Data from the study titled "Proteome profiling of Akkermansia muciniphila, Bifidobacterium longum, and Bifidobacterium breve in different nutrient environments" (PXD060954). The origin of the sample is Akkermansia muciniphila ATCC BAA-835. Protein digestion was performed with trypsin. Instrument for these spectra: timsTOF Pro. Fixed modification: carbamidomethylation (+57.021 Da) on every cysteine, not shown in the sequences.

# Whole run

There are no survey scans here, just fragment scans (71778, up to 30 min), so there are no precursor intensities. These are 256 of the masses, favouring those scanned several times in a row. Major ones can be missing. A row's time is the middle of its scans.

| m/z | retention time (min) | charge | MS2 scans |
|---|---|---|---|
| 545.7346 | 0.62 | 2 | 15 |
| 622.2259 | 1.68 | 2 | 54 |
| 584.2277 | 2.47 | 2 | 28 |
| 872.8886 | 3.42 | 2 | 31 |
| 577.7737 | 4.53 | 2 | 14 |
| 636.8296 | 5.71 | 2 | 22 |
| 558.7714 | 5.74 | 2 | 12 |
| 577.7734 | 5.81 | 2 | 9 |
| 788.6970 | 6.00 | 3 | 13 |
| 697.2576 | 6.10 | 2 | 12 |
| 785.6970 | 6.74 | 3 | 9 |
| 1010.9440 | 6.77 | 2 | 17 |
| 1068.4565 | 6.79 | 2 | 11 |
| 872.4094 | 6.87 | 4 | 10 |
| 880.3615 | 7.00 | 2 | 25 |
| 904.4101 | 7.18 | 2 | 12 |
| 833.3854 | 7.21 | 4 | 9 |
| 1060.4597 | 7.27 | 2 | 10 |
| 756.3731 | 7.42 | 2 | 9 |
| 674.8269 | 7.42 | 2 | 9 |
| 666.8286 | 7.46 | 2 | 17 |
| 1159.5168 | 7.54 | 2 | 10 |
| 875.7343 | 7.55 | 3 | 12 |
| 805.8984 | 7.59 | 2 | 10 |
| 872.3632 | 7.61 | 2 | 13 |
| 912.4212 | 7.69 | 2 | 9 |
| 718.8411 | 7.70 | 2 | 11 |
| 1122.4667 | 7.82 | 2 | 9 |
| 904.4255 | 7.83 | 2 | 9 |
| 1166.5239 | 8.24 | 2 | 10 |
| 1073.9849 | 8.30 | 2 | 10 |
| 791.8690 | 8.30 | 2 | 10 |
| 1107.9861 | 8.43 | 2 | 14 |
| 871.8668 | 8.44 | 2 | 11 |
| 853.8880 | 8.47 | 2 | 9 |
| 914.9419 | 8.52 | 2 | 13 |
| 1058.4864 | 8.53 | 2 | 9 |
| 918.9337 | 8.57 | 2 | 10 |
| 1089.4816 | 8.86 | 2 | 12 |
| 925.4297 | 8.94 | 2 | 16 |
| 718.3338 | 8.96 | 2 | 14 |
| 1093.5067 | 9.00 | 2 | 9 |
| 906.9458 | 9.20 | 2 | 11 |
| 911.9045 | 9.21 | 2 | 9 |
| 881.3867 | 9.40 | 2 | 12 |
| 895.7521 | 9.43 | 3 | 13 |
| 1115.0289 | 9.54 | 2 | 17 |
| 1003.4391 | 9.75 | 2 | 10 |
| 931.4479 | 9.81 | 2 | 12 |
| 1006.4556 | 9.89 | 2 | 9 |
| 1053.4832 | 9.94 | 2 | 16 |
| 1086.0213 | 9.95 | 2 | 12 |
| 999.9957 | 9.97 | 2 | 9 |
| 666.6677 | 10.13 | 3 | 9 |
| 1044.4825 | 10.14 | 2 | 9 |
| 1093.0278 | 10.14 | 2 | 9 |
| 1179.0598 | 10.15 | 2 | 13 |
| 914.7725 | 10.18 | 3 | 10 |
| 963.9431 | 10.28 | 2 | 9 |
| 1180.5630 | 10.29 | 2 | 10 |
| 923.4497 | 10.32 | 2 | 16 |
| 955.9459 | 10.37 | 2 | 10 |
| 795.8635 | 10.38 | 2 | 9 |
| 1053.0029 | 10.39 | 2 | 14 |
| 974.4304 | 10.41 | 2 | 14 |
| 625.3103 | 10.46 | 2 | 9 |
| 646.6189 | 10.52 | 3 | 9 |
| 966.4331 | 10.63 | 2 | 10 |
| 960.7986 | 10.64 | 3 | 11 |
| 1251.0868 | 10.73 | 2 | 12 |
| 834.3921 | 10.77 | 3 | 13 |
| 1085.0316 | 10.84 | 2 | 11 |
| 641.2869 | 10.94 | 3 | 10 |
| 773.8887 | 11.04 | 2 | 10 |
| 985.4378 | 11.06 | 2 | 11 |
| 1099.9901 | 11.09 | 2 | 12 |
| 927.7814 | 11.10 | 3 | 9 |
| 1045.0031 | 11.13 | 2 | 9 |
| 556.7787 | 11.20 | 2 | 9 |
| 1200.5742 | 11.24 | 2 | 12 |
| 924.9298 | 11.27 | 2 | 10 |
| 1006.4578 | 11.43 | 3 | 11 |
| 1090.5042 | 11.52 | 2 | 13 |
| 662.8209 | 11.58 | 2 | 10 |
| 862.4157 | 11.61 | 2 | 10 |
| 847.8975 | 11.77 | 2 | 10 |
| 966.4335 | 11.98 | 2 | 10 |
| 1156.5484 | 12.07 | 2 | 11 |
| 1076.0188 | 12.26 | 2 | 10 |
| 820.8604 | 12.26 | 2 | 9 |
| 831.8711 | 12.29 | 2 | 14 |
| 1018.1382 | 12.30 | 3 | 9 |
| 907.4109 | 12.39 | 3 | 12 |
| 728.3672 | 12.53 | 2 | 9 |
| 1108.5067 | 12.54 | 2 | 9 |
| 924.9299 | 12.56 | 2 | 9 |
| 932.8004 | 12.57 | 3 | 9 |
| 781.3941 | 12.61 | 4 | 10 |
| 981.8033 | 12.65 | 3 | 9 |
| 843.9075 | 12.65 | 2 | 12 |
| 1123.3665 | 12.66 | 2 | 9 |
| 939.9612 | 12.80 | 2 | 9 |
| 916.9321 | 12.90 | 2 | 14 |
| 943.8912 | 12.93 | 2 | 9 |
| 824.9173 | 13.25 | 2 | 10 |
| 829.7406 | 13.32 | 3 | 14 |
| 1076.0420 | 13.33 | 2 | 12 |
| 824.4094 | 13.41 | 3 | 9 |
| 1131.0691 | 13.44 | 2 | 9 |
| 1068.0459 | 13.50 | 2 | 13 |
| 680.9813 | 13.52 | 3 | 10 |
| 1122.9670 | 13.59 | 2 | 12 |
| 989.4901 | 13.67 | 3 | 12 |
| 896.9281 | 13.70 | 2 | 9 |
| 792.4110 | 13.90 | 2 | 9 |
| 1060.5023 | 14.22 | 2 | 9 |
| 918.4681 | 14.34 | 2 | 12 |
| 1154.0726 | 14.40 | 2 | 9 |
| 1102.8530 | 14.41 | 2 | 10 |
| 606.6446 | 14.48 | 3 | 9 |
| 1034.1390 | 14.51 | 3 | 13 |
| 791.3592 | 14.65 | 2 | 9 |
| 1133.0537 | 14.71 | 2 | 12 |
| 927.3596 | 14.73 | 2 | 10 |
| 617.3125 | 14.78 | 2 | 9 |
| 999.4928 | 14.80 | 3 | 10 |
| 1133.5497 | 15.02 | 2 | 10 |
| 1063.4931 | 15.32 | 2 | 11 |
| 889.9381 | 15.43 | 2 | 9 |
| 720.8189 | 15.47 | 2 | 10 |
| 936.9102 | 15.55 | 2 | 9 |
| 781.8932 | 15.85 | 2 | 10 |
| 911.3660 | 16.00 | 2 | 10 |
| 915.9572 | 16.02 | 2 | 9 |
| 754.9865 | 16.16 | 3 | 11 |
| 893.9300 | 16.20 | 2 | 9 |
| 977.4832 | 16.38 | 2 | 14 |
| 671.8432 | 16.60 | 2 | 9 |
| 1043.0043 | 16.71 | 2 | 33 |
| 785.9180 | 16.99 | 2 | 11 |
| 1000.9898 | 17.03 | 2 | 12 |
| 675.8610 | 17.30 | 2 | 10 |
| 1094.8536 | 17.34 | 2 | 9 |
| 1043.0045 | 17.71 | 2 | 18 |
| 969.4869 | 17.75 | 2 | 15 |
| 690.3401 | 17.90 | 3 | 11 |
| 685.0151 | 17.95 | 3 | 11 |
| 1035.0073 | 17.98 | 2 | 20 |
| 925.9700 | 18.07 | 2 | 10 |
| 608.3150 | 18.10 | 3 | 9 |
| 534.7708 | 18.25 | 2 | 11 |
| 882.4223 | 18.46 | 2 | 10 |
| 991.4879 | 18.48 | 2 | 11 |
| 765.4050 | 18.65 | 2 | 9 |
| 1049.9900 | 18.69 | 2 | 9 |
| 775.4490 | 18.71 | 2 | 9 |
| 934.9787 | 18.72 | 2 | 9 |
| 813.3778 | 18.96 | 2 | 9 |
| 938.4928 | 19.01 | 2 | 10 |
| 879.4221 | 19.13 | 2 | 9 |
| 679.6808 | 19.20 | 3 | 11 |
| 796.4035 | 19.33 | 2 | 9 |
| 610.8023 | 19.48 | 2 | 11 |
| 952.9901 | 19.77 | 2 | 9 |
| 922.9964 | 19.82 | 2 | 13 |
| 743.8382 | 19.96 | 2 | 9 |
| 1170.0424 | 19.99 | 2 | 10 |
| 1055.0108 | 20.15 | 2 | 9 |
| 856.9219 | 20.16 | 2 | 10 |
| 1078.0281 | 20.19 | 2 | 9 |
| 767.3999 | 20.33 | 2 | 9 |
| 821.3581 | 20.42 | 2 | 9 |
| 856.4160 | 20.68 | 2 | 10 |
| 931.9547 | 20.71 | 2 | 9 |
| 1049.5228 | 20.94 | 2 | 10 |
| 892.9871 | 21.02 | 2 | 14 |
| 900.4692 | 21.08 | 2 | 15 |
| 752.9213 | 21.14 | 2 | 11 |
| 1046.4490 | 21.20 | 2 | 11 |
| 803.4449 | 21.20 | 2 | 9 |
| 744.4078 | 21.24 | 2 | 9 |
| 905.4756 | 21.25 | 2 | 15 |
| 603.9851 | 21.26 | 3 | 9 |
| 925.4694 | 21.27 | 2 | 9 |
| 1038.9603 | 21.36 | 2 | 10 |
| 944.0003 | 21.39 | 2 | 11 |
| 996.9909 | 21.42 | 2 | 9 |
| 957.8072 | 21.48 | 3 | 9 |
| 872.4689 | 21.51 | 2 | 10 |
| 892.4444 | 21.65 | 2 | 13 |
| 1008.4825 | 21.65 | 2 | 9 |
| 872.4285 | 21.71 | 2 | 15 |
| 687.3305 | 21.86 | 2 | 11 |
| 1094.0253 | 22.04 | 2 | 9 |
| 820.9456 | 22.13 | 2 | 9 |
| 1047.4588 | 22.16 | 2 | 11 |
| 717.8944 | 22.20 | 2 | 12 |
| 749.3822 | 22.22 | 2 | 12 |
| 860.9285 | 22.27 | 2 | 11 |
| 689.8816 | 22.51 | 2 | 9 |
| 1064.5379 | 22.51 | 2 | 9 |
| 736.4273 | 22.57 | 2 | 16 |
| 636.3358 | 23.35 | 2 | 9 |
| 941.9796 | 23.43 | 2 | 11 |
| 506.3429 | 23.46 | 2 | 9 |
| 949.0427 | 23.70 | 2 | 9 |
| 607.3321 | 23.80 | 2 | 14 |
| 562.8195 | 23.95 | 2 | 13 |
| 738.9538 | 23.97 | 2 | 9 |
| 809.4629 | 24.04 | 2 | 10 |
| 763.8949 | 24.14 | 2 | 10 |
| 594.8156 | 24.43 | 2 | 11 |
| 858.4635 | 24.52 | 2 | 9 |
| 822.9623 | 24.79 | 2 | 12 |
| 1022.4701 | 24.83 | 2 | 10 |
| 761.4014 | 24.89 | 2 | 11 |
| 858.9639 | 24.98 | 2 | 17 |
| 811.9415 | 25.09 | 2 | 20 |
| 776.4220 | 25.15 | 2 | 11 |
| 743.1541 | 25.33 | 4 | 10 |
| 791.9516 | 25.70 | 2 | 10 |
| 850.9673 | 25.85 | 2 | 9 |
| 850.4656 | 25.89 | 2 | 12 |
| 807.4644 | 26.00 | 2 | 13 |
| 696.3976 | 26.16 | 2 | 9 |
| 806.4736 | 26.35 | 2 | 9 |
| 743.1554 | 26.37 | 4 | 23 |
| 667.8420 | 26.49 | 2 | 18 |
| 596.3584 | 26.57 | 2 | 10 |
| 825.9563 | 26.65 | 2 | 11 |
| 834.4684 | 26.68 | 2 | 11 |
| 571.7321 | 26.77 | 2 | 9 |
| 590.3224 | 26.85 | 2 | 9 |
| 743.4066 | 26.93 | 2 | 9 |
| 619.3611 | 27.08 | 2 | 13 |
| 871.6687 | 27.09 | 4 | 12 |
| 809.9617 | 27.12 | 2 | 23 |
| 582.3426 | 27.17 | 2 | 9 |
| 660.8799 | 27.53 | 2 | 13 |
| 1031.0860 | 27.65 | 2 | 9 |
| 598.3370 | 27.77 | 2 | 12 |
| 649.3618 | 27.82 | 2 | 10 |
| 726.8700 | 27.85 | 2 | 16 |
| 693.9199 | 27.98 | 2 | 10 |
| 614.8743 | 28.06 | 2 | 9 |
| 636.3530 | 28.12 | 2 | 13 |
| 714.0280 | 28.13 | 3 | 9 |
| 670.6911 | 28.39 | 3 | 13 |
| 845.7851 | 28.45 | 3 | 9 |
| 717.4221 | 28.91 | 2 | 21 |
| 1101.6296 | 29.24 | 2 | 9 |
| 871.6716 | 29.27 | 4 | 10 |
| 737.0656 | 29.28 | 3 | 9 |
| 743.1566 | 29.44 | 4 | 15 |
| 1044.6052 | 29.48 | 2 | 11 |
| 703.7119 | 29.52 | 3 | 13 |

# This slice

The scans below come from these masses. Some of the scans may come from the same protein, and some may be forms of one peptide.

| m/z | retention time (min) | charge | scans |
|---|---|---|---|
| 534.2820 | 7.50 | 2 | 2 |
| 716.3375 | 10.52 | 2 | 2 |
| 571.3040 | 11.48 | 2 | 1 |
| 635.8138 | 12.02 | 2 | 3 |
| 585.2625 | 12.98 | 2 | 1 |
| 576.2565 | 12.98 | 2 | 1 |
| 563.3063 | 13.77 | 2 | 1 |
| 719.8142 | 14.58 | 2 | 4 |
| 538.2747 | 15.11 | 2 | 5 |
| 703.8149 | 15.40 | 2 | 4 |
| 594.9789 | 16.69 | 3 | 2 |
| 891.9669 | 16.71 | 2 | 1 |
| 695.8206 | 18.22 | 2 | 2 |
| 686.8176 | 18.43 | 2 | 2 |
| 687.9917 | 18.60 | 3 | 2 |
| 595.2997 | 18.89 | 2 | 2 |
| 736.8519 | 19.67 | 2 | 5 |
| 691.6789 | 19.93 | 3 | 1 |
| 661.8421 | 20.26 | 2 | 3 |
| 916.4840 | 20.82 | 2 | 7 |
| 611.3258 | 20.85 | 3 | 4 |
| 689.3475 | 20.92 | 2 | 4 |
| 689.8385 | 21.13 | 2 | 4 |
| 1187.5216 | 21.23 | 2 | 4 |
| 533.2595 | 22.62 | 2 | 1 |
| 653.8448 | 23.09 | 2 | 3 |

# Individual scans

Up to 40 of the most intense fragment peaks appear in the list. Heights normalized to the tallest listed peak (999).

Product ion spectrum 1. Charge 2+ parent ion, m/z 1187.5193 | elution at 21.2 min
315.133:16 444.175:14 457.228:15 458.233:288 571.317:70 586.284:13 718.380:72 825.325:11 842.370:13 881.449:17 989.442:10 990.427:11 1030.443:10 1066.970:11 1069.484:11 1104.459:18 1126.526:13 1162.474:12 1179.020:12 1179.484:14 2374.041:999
Top hit: NEAEGLNNFDGSGGMYFLPGER - 0.90
Protein: 1,4-alpha-glucan branching enzyme (Amuc_1751, B2UML3)
Assignments:
2374.041: p
458.233: y4
718.380: y6
571.317: y5
1104.459: b10
881.449: y7
315.133: b3
444.175: b4
1126.526: y10
842.370: b8
1179.020: p-NH3^2
825.325: b8-NH3
1030.443: y19^2
989.442: b9

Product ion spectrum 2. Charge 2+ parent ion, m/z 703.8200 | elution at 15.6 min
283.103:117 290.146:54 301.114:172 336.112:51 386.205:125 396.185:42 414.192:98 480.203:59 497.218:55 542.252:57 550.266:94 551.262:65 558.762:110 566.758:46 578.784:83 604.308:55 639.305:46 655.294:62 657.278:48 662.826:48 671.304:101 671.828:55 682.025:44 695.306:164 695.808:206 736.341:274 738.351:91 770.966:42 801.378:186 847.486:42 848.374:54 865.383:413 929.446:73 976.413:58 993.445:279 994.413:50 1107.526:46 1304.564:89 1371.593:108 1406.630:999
Top hit: EGNLQEWM[Oxidation]IDR - 0.99
Protein: Glycosyl hydrolase (Amuc_1120, B2UR61)
Assignments:
1406.630: p
865.383: y6
993.445: y7
736.341: y5
695.808: p-NH3^2+i
301.114: b3
695.306: p-NH3^2
386.205: y3-NH3
283.103: b3-H2O
671.304: b6
414.192: b4
550.266: y4
929.446: y7-CH4SO
976.413: y7-NH3
542.252: b5
497.218: y7^2
290.146: y2
848.374: y6-NH3
639.305: y10^2
396.185: b4-H2O

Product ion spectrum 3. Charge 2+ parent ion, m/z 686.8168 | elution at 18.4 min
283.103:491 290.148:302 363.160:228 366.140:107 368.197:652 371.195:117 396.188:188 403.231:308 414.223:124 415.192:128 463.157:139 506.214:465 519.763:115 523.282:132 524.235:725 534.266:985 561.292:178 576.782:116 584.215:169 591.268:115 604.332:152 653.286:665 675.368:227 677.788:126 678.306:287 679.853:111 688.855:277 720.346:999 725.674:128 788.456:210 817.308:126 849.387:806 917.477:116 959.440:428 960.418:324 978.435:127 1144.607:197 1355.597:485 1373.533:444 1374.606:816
Top hit: [Glu->pyro-Glu]-EGNLQEWMIDR - 0.75
Protein: Glycosyl hydrolase (Amuc_1120, B2UR61), if the peptide is right
Assignments:
720.346: y5
534.266: y4
849.387: y6
653.286: b6
283.103: b3
959.440: y7-H2O
960.418: y7-NH3
403.231: y3
290.148: y2
678.306: p-NH3^2
396.188: b4

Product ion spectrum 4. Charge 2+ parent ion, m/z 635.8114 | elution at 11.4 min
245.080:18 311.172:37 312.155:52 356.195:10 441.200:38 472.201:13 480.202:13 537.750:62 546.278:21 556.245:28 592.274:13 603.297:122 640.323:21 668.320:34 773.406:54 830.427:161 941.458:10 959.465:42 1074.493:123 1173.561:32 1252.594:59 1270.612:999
Top hit: PVDEGGIGFSHR - 0.65; alternatively PVDEGGLGFSHR - 0.30
I/L variants: identical fragment masses.
Protein: 1,4-alpha-glucan branching enzyme (Amuc_1751, B2UML3)
Assignments, assuming the first:
1270.612: p
830.427: y8
1074.493: y10
603.297: y5
537.750: y10^2
773.406: y7
312.155: b3
441.200: b4
668.320: b7
1173.561: y11
546.278: y4
480.202: b5-H2O
941.458: y9-H2O

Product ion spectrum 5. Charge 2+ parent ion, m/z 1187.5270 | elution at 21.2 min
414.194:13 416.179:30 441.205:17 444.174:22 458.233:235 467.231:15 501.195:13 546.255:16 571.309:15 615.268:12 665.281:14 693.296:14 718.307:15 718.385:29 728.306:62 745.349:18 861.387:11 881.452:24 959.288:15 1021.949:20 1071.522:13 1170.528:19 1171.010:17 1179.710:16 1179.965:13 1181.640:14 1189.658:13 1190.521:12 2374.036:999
Same precursor as scan 1 and at about the same time. Recurring here: that scan's b4, y4, y5, y6 and y7.
Top hit: NEAEGLNNFDGSGGMYFLPGER - 0.90
Protein: 1,4-alpha-glucan branching enzyme (Amuc_1751, B2UML3)
Assignments:
2374.036: p
458.233: y4
416.179: a4
718.385: y6
881.452: y7
444.174: b4
1021.949: y19-NH3^2
441.205: y4-NH3
571.309: y5
501.195: b5

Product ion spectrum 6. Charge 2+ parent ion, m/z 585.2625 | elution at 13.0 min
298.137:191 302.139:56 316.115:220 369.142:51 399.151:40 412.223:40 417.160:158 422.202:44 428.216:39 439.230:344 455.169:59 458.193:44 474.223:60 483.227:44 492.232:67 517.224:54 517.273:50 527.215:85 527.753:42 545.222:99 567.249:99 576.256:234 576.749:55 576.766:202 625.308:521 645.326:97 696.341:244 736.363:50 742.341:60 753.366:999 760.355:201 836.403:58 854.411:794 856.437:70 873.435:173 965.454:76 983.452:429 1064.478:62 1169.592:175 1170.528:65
Top hit: DAETGAWTYR - 0.99
Protein: 1,4-alpha-glucan branching enzyme (Amuc_1751, B2UML3)
Assignments:
753.366: y6
854.411: y7
625.308: y4
983.452: y8
439.230: y3
696.341: y5
576.256: p-H2O^2
316.115: b3
417.160: b4
545.222: b6
527.215: b6-H2O
965.454: y8-H2O
492.232: y8^2
836.403: y7-H2O
576.749: p-NH3^2
517.224: a6
422.202: y3-NH3
483.227: y8-H2O^2
527.753: y9^2
399.151: b4-H2O

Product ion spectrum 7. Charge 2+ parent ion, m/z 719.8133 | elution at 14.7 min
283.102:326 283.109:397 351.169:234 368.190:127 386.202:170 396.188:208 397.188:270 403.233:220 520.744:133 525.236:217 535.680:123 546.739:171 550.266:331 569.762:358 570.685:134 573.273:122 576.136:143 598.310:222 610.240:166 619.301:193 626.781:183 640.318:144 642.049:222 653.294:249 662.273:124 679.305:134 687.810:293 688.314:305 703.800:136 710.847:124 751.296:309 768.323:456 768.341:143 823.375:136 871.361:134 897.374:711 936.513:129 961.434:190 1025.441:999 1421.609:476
Against scan 2, this peptide measures about 31.99 Da heavier. The peaks in common include that scan's y4. Moved by the same mass: scan 2's y5 to 768.341, y6 to 897.374, y7 to 1025.441.
Top hit: EGNLQEW[Dioxidation]M[Oxidation]IDR - 0.90
Protein: Glycosyl hydrolase (Amuc_1120, B2UR61)
Assignments:
1025.441: y7
897.374: y6
569.762: y8^2
550.266: y4
283.102: b3-H2O
751.296: y5-NH3
653.294: b6-H2O
403.233: y3
525.236: b5-NH3
396.188: b4-H2O
961.434: y7-CH4SO
626.781: y9^2
386.202: y3-NH3
768.341: y5
871.361: b7-H2O

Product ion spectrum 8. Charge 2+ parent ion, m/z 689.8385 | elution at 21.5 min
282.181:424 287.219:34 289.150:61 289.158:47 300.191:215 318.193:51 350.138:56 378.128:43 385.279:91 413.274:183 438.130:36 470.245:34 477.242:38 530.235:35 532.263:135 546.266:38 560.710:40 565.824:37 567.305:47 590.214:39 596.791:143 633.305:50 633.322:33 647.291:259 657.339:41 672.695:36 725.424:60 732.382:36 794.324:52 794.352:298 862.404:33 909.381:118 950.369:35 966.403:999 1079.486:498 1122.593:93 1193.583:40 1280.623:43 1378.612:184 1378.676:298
Top hit: VSLIGDFN[Deamidated]GWNR - 0.99
Protein: 1,4-alpha-glucan branching enzyme (Amuc_1751, B2UML3)
Assignments:
966.403: y8
1079.486: y9
282.181: b3-H2O
794.352: y6
1378.676: p
647.291: y5
300.191: b3
413.274: b4
596.791: y10^2
532.263: y4
909.381: y7
385.279: a4
289.158: y2
567.305: b6-H2O
378.128: internal-DFN[Deamidated]
732.382: b7

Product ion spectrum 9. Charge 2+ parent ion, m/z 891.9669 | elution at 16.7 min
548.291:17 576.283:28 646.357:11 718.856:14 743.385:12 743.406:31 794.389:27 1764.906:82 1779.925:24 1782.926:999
Top hit: HTSHLFAVFPGNQISK - 0.90
Protein: Glycosyl hydrolase (Amuc_1120, B2UR61)
Assignments:
1782.926: p
743.406: y7
576.283: b5
794.389: b7
548.291: a5
718.856: b13^2
646.357: y6

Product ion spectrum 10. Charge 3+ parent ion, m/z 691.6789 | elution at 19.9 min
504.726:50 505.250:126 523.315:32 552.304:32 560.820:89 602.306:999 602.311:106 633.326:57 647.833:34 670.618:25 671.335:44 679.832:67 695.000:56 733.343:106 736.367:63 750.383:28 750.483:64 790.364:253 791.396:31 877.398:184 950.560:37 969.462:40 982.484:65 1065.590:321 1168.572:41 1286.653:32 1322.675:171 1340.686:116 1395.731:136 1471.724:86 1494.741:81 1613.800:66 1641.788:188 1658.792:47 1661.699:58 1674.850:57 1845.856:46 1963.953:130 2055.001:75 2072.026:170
Top hit: VKPGAIAIAEDMSGMPGLCR - 0.90
Protein: 1,4-alpha-glucan branching enzyme (Amuc_1751, B2UML3)
Assignments:
602.306: y5
1065.590: b11
790.364: y7
877.398: y8
1322.675: b14-H2O
505.250: y4
1340.686: b14
733.343: y6
1471.724: b15
750.483: b8
736.367: b15^2
633.326: b13-H2O^2
504.726: y9^2
1845.856: y18
950.560: b10

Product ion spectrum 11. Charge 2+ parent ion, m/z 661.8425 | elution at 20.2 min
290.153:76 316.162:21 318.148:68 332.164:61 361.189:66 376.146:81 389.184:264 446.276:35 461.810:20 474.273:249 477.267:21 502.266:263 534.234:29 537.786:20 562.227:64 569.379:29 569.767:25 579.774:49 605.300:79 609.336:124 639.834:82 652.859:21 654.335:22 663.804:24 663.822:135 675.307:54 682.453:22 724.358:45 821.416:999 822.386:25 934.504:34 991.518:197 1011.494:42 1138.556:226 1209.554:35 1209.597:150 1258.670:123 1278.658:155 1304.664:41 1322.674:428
Top hit: LAM[Oxidation]GIPDYWIK - 0.99
Protein: 1,4-alpha-glucan branching enzyme (Amuc_1751, B2UML3)
Assignments:
821.416: y6
1322.674: p
389.184: b4
502.266: b5
474.273: a5
1138.556: y9
991.518: y8
1209.597: y10
609.336: y4
376.146: internal-PDY
605.300: y10^2
318.148: internal-M[Oxidation]GI
361.189: a4
562.227: internal-PDYW
332.164: b3
675.307: internal-PDYWI
724.358: y5
446.276: y3
934.504: y7

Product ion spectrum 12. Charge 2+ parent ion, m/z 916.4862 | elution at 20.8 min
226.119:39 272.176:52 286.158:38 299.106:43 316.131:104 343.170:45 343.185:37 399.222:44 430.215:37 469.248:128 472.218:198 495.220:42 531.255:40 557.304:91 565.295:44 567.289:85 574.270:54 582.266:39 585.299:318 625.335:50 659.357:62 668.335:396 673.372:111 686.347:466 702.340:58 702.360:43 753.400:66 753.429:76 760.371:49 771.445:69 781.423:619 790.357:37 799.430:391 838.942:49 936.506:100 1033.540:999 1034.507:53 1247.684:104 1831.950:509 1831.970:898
Top hit: GVWEITLPPDALAHGQK - 0.90
Protein: 1,4-alpha-glucan branching enzyme (Amuc_1751, B2UML3)
Assignments:
1033.540: y10
1831.970: p
781.423: b7-H2O
686.347: b6
668.335: b6-H2O
799.430: b7
585.299: b5
472.218: b4
469.248: y4
1247.684: y12
557.304: a5
567.289: b5-H2O
343.170: b3
565.295: y11-NH3^2

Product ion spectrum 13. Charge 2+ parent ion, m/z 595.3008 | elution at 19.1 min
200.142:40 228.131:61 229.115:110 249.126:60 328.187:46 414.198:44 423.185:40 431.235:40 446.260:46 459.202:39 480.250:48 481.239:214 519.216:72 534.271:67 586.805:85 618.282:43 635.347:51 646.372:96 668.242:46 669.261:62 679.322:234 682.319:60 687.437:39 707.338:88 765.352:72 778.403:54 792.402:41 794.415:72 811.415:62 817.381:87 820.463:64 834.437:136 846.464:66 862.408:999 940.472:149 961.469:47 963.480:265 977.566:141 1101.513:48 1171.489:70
Top hit: VEVPFVYEAH - 0.90
Protein: 1,4-alpha-glucan branching enzyme (Amuc_1751, B2UML3)
Assignments:
862.408: y7
963.480: b8
481.239: y8^2
834.437: b7
229.115: b2
707.338: internal-PFVYEA
765.352: y6
519.216: y4
961.469: y8
328.187: b3
618.282: y5

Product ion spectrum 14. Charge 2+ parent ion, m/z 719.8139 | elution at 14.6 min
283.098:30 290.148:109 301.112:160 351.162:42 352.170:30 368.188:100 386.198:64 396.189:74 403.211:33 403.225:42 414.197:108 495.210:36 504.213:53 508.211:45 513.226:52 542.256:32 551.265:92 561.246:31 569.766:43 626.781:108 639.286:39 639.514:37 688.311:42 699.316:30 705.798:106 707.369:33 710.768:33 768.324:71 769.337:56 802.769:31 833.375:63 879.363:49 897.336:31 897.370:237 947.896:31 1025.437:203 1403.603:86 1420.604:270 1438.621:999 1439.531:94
The same precursor as scan 7 and at about the same time. Recurring here: scan 7's y3, y5, y6, y7, y8^2 and y9^2.
Top hit: EGNLQEW[Dioxidation]M[Oxidation]IDR - 0.90
Protein: Glycosyl hydrolase (Amuc_1120, B2UR61)
Assignments:
1438.621: p
897.370: y6
1025.437: y7
301.112: b3
290.148: y2
414.197: b4
626.781: y9^2
396.189: b4-H2O
768.324: y5
386.198: y3-NH3
833.375: y6-CH4SO
504.213: y7-H2O^2
513.226: y7^2
879.363: y6-H2O
569.766: y8^2
403.225: y3
542.256: b5
561.246: y8-NH3^2

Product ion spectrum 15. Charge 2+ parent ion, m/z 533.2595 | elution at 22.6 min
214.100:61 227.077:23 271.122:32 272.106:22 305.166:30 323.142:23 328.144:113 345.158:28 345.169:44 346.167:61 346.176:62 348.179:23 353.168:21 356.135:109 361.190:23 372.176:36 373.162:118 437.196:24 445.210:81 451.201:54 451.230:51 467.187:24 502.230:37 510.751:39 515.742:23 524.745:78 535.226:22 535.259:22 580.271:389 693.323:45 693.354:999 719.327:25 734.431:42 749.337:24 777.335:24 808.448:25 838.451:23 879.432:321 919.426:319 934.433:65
Top hit: WWLEEFR - 0.98
Protein: 1,4-alpha-glucan branching enzyme (Amuc_1751, B2UML3)
Assignments:
693.354: y5
580.271: y4
879.432: y6
373.162: b2
524.745: p-NH3^2
451.230: y3
345.169: a2
372.176: internal-LEE

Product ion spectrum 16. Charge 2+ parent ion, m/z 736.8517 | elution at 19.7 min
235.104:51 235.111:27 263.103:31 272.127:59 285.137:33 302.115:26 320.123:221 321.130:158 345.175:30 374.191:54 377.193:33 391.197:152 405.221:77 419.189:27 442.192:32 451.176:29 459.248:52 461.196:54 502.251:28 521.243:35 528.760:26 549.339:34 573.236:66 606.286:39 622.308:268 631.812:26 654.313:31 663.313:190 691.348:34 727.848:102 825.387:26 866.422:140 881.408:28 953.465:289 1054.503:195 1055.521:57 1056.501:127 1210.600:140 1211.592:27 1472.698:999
Top hit: FDGVTSMLYFHR - 0.99
Protein: 1,4-alpha-glucan branching enzyme (Amuc_1751, B2UML3)
Assignments:
1472.698: p
953.465: y7
622.308: y4
320.123: b3
1054.503: y8
663.313: y11^2
391.197: a4
1210.600: y10
866.422: y6
727.848: p-H2O^2
459.248: y3
263.103: b2
654.313: y11-H2O^2
345.175: internal-GVTS
419.189: b4
235.111: a2
302.115: b3-H2O

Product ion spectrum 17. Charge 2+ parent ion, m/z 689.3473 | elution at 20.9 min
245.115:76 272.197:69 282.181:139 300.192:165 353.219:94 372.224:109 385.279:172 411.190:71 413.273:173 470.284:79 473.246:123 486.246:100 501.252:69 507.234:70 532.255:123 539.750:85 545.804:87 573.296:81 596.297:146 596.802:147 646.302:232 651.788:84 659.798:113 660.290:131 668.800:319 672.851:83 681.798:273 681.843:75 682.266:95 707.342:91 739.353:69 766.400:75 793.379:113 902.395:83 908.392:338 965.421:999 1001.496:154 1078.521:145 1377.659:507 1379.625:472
Relative to scan 8, the neutral mass is about 0.98 Da lighter. Shared peaks include that scan's b3, b4 and y4. Moved by the same mass: that scan's y5 to 646.302, y6 to 793.379, y7 to 908.392, y8 to 965.421, y9 to 1078.521.
Top hit: VSLIGDFNGWNR - 0.99
Protein: 1,4-alpha-glucan branching enzyme (Amuc_1751, B2UML3)
Assignments:
965.421: y8
908.392: y7
646.302: y5
413.273: b4
385.279: a4
300.192: b3
596.802: y10^2+i
596.297: y10^2
1078.521: y9
282.181: b3-H2O
532.255: y4
793.379: y6
539.750: y9^2
272.197: a3

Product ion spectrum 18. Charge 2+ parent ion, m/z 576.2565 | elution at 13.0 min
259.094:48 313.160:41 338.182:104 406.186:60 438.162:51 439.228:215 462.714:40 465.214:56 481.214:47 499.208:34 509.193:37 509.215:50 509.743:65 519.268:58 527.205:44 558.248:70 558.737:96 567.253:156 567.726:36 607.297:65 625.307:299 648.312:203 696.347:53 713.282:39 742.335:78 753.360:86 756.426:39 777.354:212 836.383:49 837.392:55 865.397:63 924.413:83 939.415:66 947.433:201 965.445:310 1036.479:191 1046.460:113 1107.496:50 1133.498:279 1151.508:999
Against scan 6, the neutral mass is about 18.01 Da lighter. Shared peaks include scan 6's y3, y4, y5 and y6. Shifted by that mass: that scan's b6 to 527.205, y8 to 965.445.
Top hit: DAE[Dehydrated]TGAWTYR - 0.50; alternatively DAET[Dehydrated]GAWTYR - 0.40
The doubt is over which residue is modified.
Protein: 1,4-alpha-glucan branching enzyme (Amuc_1751, B2UML3)
Assignments, assuming the first:
1151.508: p
965.445: y8
625.307: y4
439.228: y3
947.433: y8-H2O
1036.479: y9
567.253: p-H2O^2
338.182: y2
753.360: y6
607.297: y4-H2O
509.743: y9-H2O^2
837.392: y7-NH3
696.347: y5
438.162: b5-H2O
527.205: b6
713.282: b7
509.193: b6-H2O

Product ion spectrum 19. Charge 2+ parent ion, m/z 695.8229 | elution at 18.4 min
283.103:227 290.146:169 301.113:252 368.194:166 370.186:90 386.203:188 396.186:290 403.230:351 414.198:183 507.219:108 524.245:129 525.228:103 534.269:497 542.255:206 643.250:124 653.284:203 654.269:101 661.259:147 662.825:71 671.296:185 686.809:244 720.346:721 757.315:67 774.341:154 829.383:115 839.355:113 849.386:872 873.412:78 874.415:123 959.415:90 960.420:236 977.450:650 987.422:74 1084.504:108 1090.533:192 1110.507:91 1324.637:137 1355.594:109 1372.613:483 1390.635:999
Against scan 2, this peptide measures about 15.99 Da lighter. Shared peaks include scan 2's b3, b4, b5, b6 and y2. Moved by the same mass: scan 2's y4 to 534.269, y5 to 720.346, y6 to 849.386, y7 to 977.450.
Top hit: EGNLQEWMIDR - 0.99
Protein: Glycosyl hydrolase (Amuc_1120, B2UR61)
Assignments:
1390.635: p
849.386: y6
720.346: y5
977.450: y7
534.269: y4
403.230: y3
396.186: b4-H2O
301.113: b3
686.809: p-H2O^2
960.420: y7-NH3
283.103: b3-H2O
542.255: b5
653.284: b6-H2O
1090.533: y8
386.203: y3-NH3
671.296: b6
414.198: b4
290.146: y2
524.245: b5-H2O
839.355: b7-H2O
525.228: b5-NH3
654.269: b6-NH3
Probable second peptide in the scan: LCDANSIVASASYTTLTSGHHLMGDR (4+), giving b6 661.259, b7 774.341, b8 873.412, y10 1110.507, y12 1324.637

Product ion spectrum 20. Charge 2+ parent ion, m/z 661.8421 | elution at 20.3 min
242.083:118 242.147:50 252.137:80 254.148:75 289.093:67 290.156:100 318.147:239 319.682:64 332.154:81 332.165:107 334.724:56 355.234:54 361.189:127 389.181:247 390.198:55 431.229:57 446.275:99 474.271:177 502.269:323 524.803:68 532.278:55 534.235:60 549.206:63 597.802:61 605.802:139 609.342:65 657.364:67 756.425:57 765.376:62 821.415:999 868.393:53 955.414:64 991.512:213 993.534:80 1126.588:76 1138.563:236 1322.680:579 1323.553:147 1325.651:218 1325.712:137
Same precursor as scan 11 and at about the same time. Recurring here: that scan's b3, b4, b5, y3, y4, y6, y8 and y9.
Top hit: LAM[Oxidation]GIPDYWIK - 0.99
Protein: 1,4-alpha-glucan branching enzyme (Amuc_1751, B2UML3)
Assignments:
821.415: y6
1322.680: p
502.269: b5
389.181: b4
318.147: internal-M[Oxidation]GI
1138.563: y9
991.512: y8
474.271: a5
361.189: a4
332.165: b3
446.275: y3
609.342: y4

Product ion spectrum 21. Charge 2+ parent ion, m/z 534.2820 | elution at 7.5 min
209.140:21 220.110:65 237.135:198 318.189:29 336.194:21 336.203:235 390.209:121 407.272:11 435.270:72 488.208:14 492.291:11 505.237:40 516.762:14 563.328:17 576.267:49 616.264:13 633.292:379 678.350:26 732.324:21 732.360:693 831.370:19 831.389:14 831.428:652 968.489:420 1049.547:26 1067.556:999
Top hit: VHVVGADGTGR - 0.99
Protein: 1,4-alpha-glucan branching enzyme (Amuc_1751, B2UML3)
Assignments:
1067.556: p
732.360: y8
831.428: y9
968.489: y10
633.292: y7
336.203: b3
237.135: b2
390.209: y4
435.270: b4
576.267: y6
505.237: y5
318.189: b3-H2O
678.350: b7
209.140: a2
563.328: b6
488.208: y5-NH3
616.264: y7-NH3
407.272: a4
492.291: b5

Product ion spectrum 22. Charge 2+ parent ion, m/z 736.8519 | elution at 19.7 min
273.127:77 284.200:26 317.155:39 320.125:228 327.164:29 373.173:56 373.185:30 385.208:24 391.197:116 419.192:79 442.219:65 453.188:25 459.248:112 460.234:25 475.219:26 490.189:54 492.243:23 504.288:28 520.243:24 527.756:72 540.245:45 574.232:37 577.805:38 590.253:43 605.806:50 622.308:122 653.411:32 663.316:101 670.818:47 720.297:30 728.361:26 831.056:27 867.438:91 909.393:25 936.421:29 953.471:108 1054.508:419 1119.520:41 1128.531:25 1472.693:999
The same precursor as scan 16 and at about the same time. Shared peaks include that scan's b3, b4, y3, y4, y7, y8 and y11^2.
Top hit: FDGVTSMLYFHR - 0.99
Protein: 1,4-alpha-glucan branching enzyme (Amuc_1751, B2UML3)
Assignments:
1472.693: p
1054.508: y8
320.125: b3
622.308: y4
391.197: a4
459.248: y3
953.471: y7
663.316: y11^2
419.192: b4
527.756: y8^2
442.219: y3-NH3
373.173: internal-DGVT
605.806: y10^2
720.297: b7-H2O
936.421: y7-NH3
520.243: b5
492.243: a5

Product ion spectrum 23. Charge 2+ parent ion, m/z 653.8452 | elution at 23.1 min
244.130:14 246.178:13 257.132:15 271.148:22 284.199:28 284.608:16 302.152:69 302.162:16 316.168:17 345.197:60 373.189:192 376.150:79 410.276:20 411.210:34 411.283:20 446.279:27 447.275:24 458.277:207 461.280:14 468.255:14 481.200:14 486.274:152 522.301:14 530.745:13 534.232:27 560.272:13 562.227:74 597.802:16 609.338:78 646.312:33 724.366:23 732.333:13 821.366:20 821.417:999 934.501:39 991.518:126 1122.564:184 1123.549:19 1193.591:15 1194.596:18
Relative to scan 20, the neutral mass is about 15.99 Da lighter. Shared peaks include scan 20's y3, y4, y6 and y8. Shifted by that mass: that scan's b3 to 316.168, b4 to 373.189, b5 to 486.274, y9 to 1122.564.
Top hit: LAMGIPDYWIK - 0.99
Protein: 1,4-alpha-glucan branching enzyme (Amuc_1751, B2UML3)
Assignments:
821.417: y6
458.277: a5
373.189: b4
1122.564: y9
486.274: b5
991.518: y8
376.150: internal-PDY
609.338: y4
562.227: internal-PDYW
302.152: internal-MGI
345.197: a4
934.501: y7
411.210: y6^2
446.279: y3
724.366: y5
1194.596: y10+i
316.168: b3
1193.591: y10

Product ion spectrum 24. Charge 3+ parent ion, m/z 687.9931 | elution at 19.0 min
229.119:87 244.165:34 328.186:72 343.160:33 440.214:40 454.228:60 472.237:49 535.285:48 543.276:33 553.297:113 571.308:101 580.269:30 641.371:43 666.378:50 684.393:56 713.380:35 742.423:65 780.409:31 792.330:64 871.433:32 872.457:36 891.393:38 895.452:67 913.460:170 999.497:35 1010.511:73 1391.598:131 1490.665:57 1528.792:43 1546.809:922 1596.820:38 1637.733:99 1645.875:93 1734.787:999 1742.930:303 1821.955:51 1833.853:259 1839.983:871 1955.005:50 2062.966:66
Relative to scan 13, the neutral mass is about 872.37 Da heavier. Shared peaks include scan 13's b2 and b3. Moved by the same mass: that scan's y4 to 1391.598 (y13 here), y5 to 1490.665 (y14 here), y6 to 1637.733 (y15 here), y7 to 1734.787 (y16 here), y8 to 1833.853 (y17 here).
Top hit: VEVPFVYEAHVGMGGEEGR - 0.90
Protein: 1,4-alpha-glucan branching enzyme (Amuc_1751, B2UML3)
Assignments:
1734.787: y16
1833.853: y17
1391.598: y13
1637.733: y15
229.119: b2
328.186: b3
792.330: y8
1490.665: y14
891.393: y9
Probable second peptide in the scan: EAGLTVLNDPPVPGAHNTQVTFLHPK (4+), giving y2 244.165, b5 472.237, b6 571.308, y5 641.371, b7 684.393, y6 742.423, b9 913.460, b10 1010.511, y14 1546.809, y15 1645.875, y16 1742.930, y17 1839.983, y18 1955.005

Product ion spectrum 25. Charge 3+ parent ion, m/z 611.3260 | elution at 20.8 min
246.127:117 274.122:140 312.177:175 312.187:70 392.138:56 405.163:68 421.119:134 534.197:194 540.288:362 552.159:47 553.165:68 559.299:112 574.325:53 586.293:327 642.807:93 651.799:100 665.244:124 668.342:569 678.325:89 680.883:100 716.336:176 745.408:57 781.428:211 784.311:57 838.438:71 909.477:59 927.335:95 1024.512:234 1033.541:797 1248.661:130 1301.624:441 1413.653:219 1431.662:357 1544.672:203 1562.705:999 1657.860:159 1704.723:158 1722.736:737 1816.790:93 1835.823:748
Top hit: GVWEITLPPDALAHGQK - 0.90
Protein: 1,4-alpha-glucan branching enzyme (Amuc_1751, B2UML3)
Assignments:
1033.541: y10
668.342: b6-H2O
540.288: y5
781.428: b7-H2O
1657.860: y15-H2O
559.299: y15^3
680.883: y13^2
838.438: y15^2
745.408: y14^2

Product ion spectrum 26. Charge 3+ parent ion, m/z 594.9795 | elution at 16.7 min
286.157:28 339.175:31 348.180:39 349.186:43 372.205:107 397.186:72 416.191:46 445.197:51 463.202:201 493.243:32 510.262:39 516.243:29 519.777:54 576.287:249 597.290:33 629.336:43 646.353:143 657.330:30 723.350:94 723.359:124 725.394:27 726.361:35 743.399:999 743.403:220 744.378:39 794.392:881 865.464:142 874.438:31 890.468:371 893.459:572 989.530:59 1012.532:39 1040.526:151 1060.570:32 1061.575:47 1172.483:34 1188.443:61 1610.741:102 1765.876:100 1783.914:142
Same neutral mass as scan 9, at another charge and at about the same time. Shared peaks include that scan's b5, b7, y6 and y7.
Top hit: HTSHLFAVFPGNQISK - 0.90
Protein: Glycosyl hydrolase (Amuc_1120, B2UR61)
Assignments:
794.392: b7
893.459: b8
890.468: y8
576.287: b5
743.403: y7
463.202: b4
1040.526: b9
646.353: y6
865.464: a8
723.359: b6
372.205: y7^2
989.530: y9
445.197: b4-H2O
416.191: internal-FPGN
1012.532: a9
510.262: internal-PGNQI
1060.570: y10
725.394: y7-H2O

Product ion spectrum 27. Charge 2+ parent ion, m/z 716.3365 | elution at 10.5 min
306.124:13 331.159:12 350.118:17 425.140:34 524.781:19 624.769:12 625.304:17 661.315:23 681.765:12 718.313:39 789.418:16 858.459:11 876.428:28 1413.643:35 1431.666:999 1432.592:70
Top hit: no peptide assigned

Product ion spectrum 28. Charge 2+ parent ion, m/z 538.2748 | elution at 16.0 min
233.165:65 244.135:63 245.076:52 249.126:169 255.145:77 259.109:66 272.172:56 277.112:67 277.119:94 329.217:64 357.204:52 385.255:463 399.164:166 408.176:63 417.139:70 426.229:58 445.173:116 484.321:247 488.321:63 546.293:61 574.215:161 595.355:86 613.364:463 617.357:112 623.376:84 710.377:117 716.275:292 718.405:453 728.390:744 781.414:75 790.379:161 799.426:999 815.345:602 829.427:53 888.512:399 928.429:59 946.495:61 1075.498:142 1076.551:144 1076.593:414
Top hit: EFADEVLPR - 0.99
Protein: 1,4-alpha-glucan branching enzyme (Amuc_1751, B2UML3)
Assignments:
799.426: y7
728.390: y6
385.255: y3
613.364: y5
484.321: y4
574.215: b5-H2O
710.377: y6-H2O
445.173: b4-H2O
277.119: b2
595.355: y5-H2O
255.145: y2-NH3
781.414: y7-H2O
259.109: b2-H2O
946.495: y8
272.172: y2
245.076: internal-DE
Probable second peptide in the scan: SVGITETVLR (2+), giving y4 488.321, y5 617.357, y6 718.405, y8 888.512

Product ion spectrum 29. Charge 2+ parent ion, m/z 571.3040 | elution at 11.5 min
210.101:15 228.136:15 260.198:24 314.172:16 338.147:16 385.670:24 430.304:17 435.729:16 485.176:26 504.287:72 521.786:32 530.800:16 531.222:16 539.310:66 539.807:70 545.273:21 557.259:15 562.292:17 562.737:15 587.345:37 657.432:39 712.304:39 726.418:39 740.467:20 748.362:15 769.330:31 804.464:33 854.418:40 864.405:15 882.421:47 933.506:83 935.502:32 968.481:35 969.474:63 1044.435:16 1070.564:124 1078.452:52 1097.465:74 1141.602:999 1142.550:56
Top hit: AHEM[Oxidation]VQGLLK - 0.99
Protein: Glycosyl hydrolase (Amuc_1120, B2UR61)
Assignments:
1141.602: p
1070.564: y9
933.506: y8
539.807: p-CH4SO^2+i
539.310: p-CH4SO^2
882.421: b8
854.418: a8
712.304: b6
657.432: y6
804.464: y7
769.330: b7
485.176: b4
260.198: y2
740.467: y7-CH4SO
430.304: y4
562.292: p-H2O^2
338.147: b3
864.405: b8-H2O

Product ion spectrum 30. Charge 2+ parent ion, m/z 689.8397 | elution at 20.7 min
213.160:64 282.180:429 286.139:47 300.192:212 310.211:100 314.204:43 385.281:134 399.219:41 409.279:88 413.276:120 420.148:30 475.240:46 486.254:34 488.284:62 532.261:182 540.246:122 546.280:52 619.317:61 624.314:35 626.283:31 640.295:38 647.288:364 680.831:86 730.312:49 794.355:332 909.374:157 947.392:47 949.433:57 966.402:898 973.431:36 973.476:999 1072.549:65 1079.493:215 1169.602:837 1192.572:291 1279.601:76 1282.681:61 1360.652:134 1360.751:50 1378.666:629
Same precursor as scan 8. Recurring here: scan 8's b3, b4, y4, y5, y6, y7, y8 and y9.
Top hit: VSLIGDFN[Deamidated]GWNR - 0.99
Protein: 1,4-alpha-glucan branching enzyme (Amuc_1751, B2UML3)
Assignments:
966.402: y8
1378.666: p
282.180: b3-H2O
647.288: y5
794.355: y6
1192.572: y10
1079.493: y9
300.192: b3
532.261: y4
909.374: y7
385.281: a4
540.246: y9^2
413.276: b4
680.831: p-H2O^2
1279.601: y11
286.139: internal-IGD
475.240: y3
314.204: internal-SLI

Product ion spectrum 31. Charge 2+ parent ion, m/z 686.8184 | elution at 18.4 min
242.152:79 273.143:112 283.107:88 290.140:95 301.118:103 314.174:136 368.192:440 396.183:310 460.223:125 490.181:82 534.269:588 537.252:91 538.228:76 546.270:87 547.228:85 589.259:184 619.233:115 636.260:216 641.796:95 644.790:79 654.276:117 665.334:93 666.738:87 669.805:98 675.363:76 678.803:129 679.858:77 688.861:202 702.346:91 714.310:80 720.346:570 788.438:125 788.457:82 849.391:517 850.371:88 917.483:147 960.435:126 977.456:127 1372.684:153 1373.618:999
Compared with scan 19, the neutral mass is about 18.01 Da lighter. The peaks in common include that scan's y2, y4, y5, y6 and y7. Shifted by that mass: that scan's b3 to 283.107, b4 to 396.183.
Top hit: [Glu->pyro-Glu]-EGNLQEWMIDR - 0.70
Protein: Glycosyl hydrolase (Amuc_1120, B2UR61), if the peptide is right
Assignments:
534.269: y4
720.346: y5
849.391: y6
368.192: a4
396.183: b4
636.260: b6-NH3
977.456: y7
960.435: y7-NH3
290.140: y2
537.252: y8-NH3^2
702.346: y5-H2O
283.107: b3

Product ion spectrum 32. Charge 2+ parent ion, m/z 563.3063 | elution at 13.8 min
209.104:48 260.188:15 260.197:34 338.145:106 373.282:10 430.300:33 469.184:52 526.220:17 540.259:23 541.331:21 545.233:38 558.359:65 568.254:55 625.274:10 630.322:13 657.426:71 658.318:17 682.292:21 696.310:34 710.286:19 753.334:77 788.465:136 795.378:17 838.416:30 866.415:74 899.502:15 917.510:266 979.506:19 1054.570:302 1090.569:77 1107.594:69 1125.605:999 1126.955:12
Against scan 29, this peptide measures about 16.00 Da lighter. Recurring here: scan 29's b3, y2, y4 and y6. Shifted by that mass: scan 29's b4 to 469.184, b6 to 696.310, b7 to 753.334, b8 to 866.415, y7 to 788.465.
Top hit: AHEMVQGLLK - 0.99
Protein: Glycosyl hydrolase (Amuc_1120, B2UR61)
Assignments:
1125.605: p
1054.570: y9
917.510: y8
788.465: y7
338.145: b3
753.334: b7
866.415: b8
657.426: y6
558.359: y5
568.254: b5
469.184: b4
209.104: b2
260.197: y2
696.310: b6
430.300: y4
838.416: a8
540.259: a5
541.331: y5-NH3
979.506: b9
899.502: y8-H2O
373.282: y3

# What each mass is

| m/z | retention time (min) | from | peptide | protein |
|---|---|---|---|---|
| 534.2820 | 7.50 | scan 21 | VHVVGADGTGR | 1,4-alpha-glucan branching enzyme (B2UML3) |
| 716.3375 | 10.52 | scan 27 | unknown | - |
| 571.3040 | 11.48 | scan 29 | AHEM[Oxidation]VQGLLK | Glycosyl hydrolase (B2UR61) |
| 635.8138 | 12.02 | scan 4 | PVDEGGIGFSHR (I or L uncertain) | 1,4-alpha-glucan branching enzyme (B2UML3) |
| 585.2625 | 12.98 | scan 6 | DAETGAWTYR | 1,4-alpha-glucan branching enzyme (B2UML3) |
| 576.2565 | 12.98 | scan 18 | DAE[Dehydrated]TGAWTYR (site uncertain) | 1,4-alpha-glucan branching enzyme (B2UML3) |
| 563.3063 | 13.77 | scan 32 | AHEMVQGLLK | Glycosyl hydrolase (B2UR61) |
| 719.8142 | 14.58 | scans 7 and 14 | EGNLQEW[Dioxidation]M[Oxidation]IDR | Glycosyl hydrolase (B2UR61) |
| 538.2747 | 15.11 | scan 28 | EFADEVLPR | 1,4-alpha-glucan branching enzyme (B2UML3) |
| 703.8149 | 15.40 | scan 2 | EGNLQEWM[Oxidation]IDR | Glycosyl hydrolase (B2UR61) |
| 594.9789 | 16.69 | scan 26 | HTSHLFAVFPGNQISK | Glycosyl hydrolase (B2UR61) |
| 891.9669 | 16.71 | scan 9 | HTSHLFAVFPGNQISK | Glycosyl hydrolase (B2UR61) |
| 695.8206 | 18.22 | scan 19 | EGNLQEWMIDR | Glycosyl hydrolase (B2UR61) |
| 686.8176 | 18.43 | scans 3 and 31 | [Glu->pyro-Glu]-EGNLQEWMIDR (uncertain) | Glycosyl hydrolase (B2UR61), if the peptide is right |
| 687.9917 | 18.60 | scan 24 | VEVPFVYEAHVGMGGEEGR | 1,4-alpha-glucan branching enzyme (B2UML3) |
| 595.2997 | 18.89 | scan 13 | VEVPFVYEAH | 1,4-alpha-glucan branching enzyme (B2UML3) |
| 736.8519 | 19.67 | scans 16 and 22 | FDGVTSMLYFHR | 1,4-alpha-glucan branching enzyme (B2UML3) |
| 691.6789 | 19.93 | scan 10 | VKPGAIAIAEDMSGMPGLCR | 1,4-alpha-glucan branching enzyme (B2UML3) |
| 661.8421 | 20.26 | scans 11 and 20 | LAM[Oxidation]GIPDYWIK | 1,4-alpha-glucan branching enzyme (B2UML3) |
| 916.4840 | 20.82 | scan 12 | GVWEITLPPDALAHGQK | 1,4-alpha-glucan branching enzyme (B2UML3) |
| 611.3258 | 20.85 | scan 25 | GVWEITLPPDALAHGQK | 1,4-alpha-glucan branching enzyme (B2UML3) |
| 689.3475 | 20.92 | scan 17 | VSLIGDFNGWNR | 1,4-alpha-glucan branching enzyme (B2UML3) |
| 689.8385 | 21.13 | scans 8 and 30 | VSLIGDFN[Deamidated]GWNR | 1,4-alpha-glucan branching enzyme (B2UML3) |
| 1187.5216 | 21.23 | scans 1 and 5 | NEAEGLNNFDGSGGMYFLPGER | 1,4-alpha-glucan branching enzyme (B2UML3) |
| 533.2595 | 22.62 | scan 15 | WWLEEFR | 1,4-alpha-glucan branching enzyme (B2UML3) |
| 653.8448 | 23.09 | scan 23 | LAMGIPDYWIK | 1,4-alpha-glucan branching enzyme (B2UML3) |

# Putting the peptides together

- Scans 1, 4, 5, 6, 8, 10, 11, 12, 13, 15, 16, 17, 18, 20, 21, 22, 23, 24, 25, 28 and 30: 13 peptides of 1,4-alpha-glucan branching enzyme (Amuc_1751, B2UML3). These scans cover residues 59-68, 77-88, 99-115, 118-128, 170-188, 194-202, 271-292, 320-326, 332-343 and 377-419 of its 678 residues.
- Scans 2, 7, 9, 14, 19, 26, 29 and 32: 3 peptides of Glycosyl hydrolase (Amuc_1120, B2UR61). These scans cover residues 595-605, 613-628 and 673-682 of its 796 residues. Scans 3 and 31 may belong here too.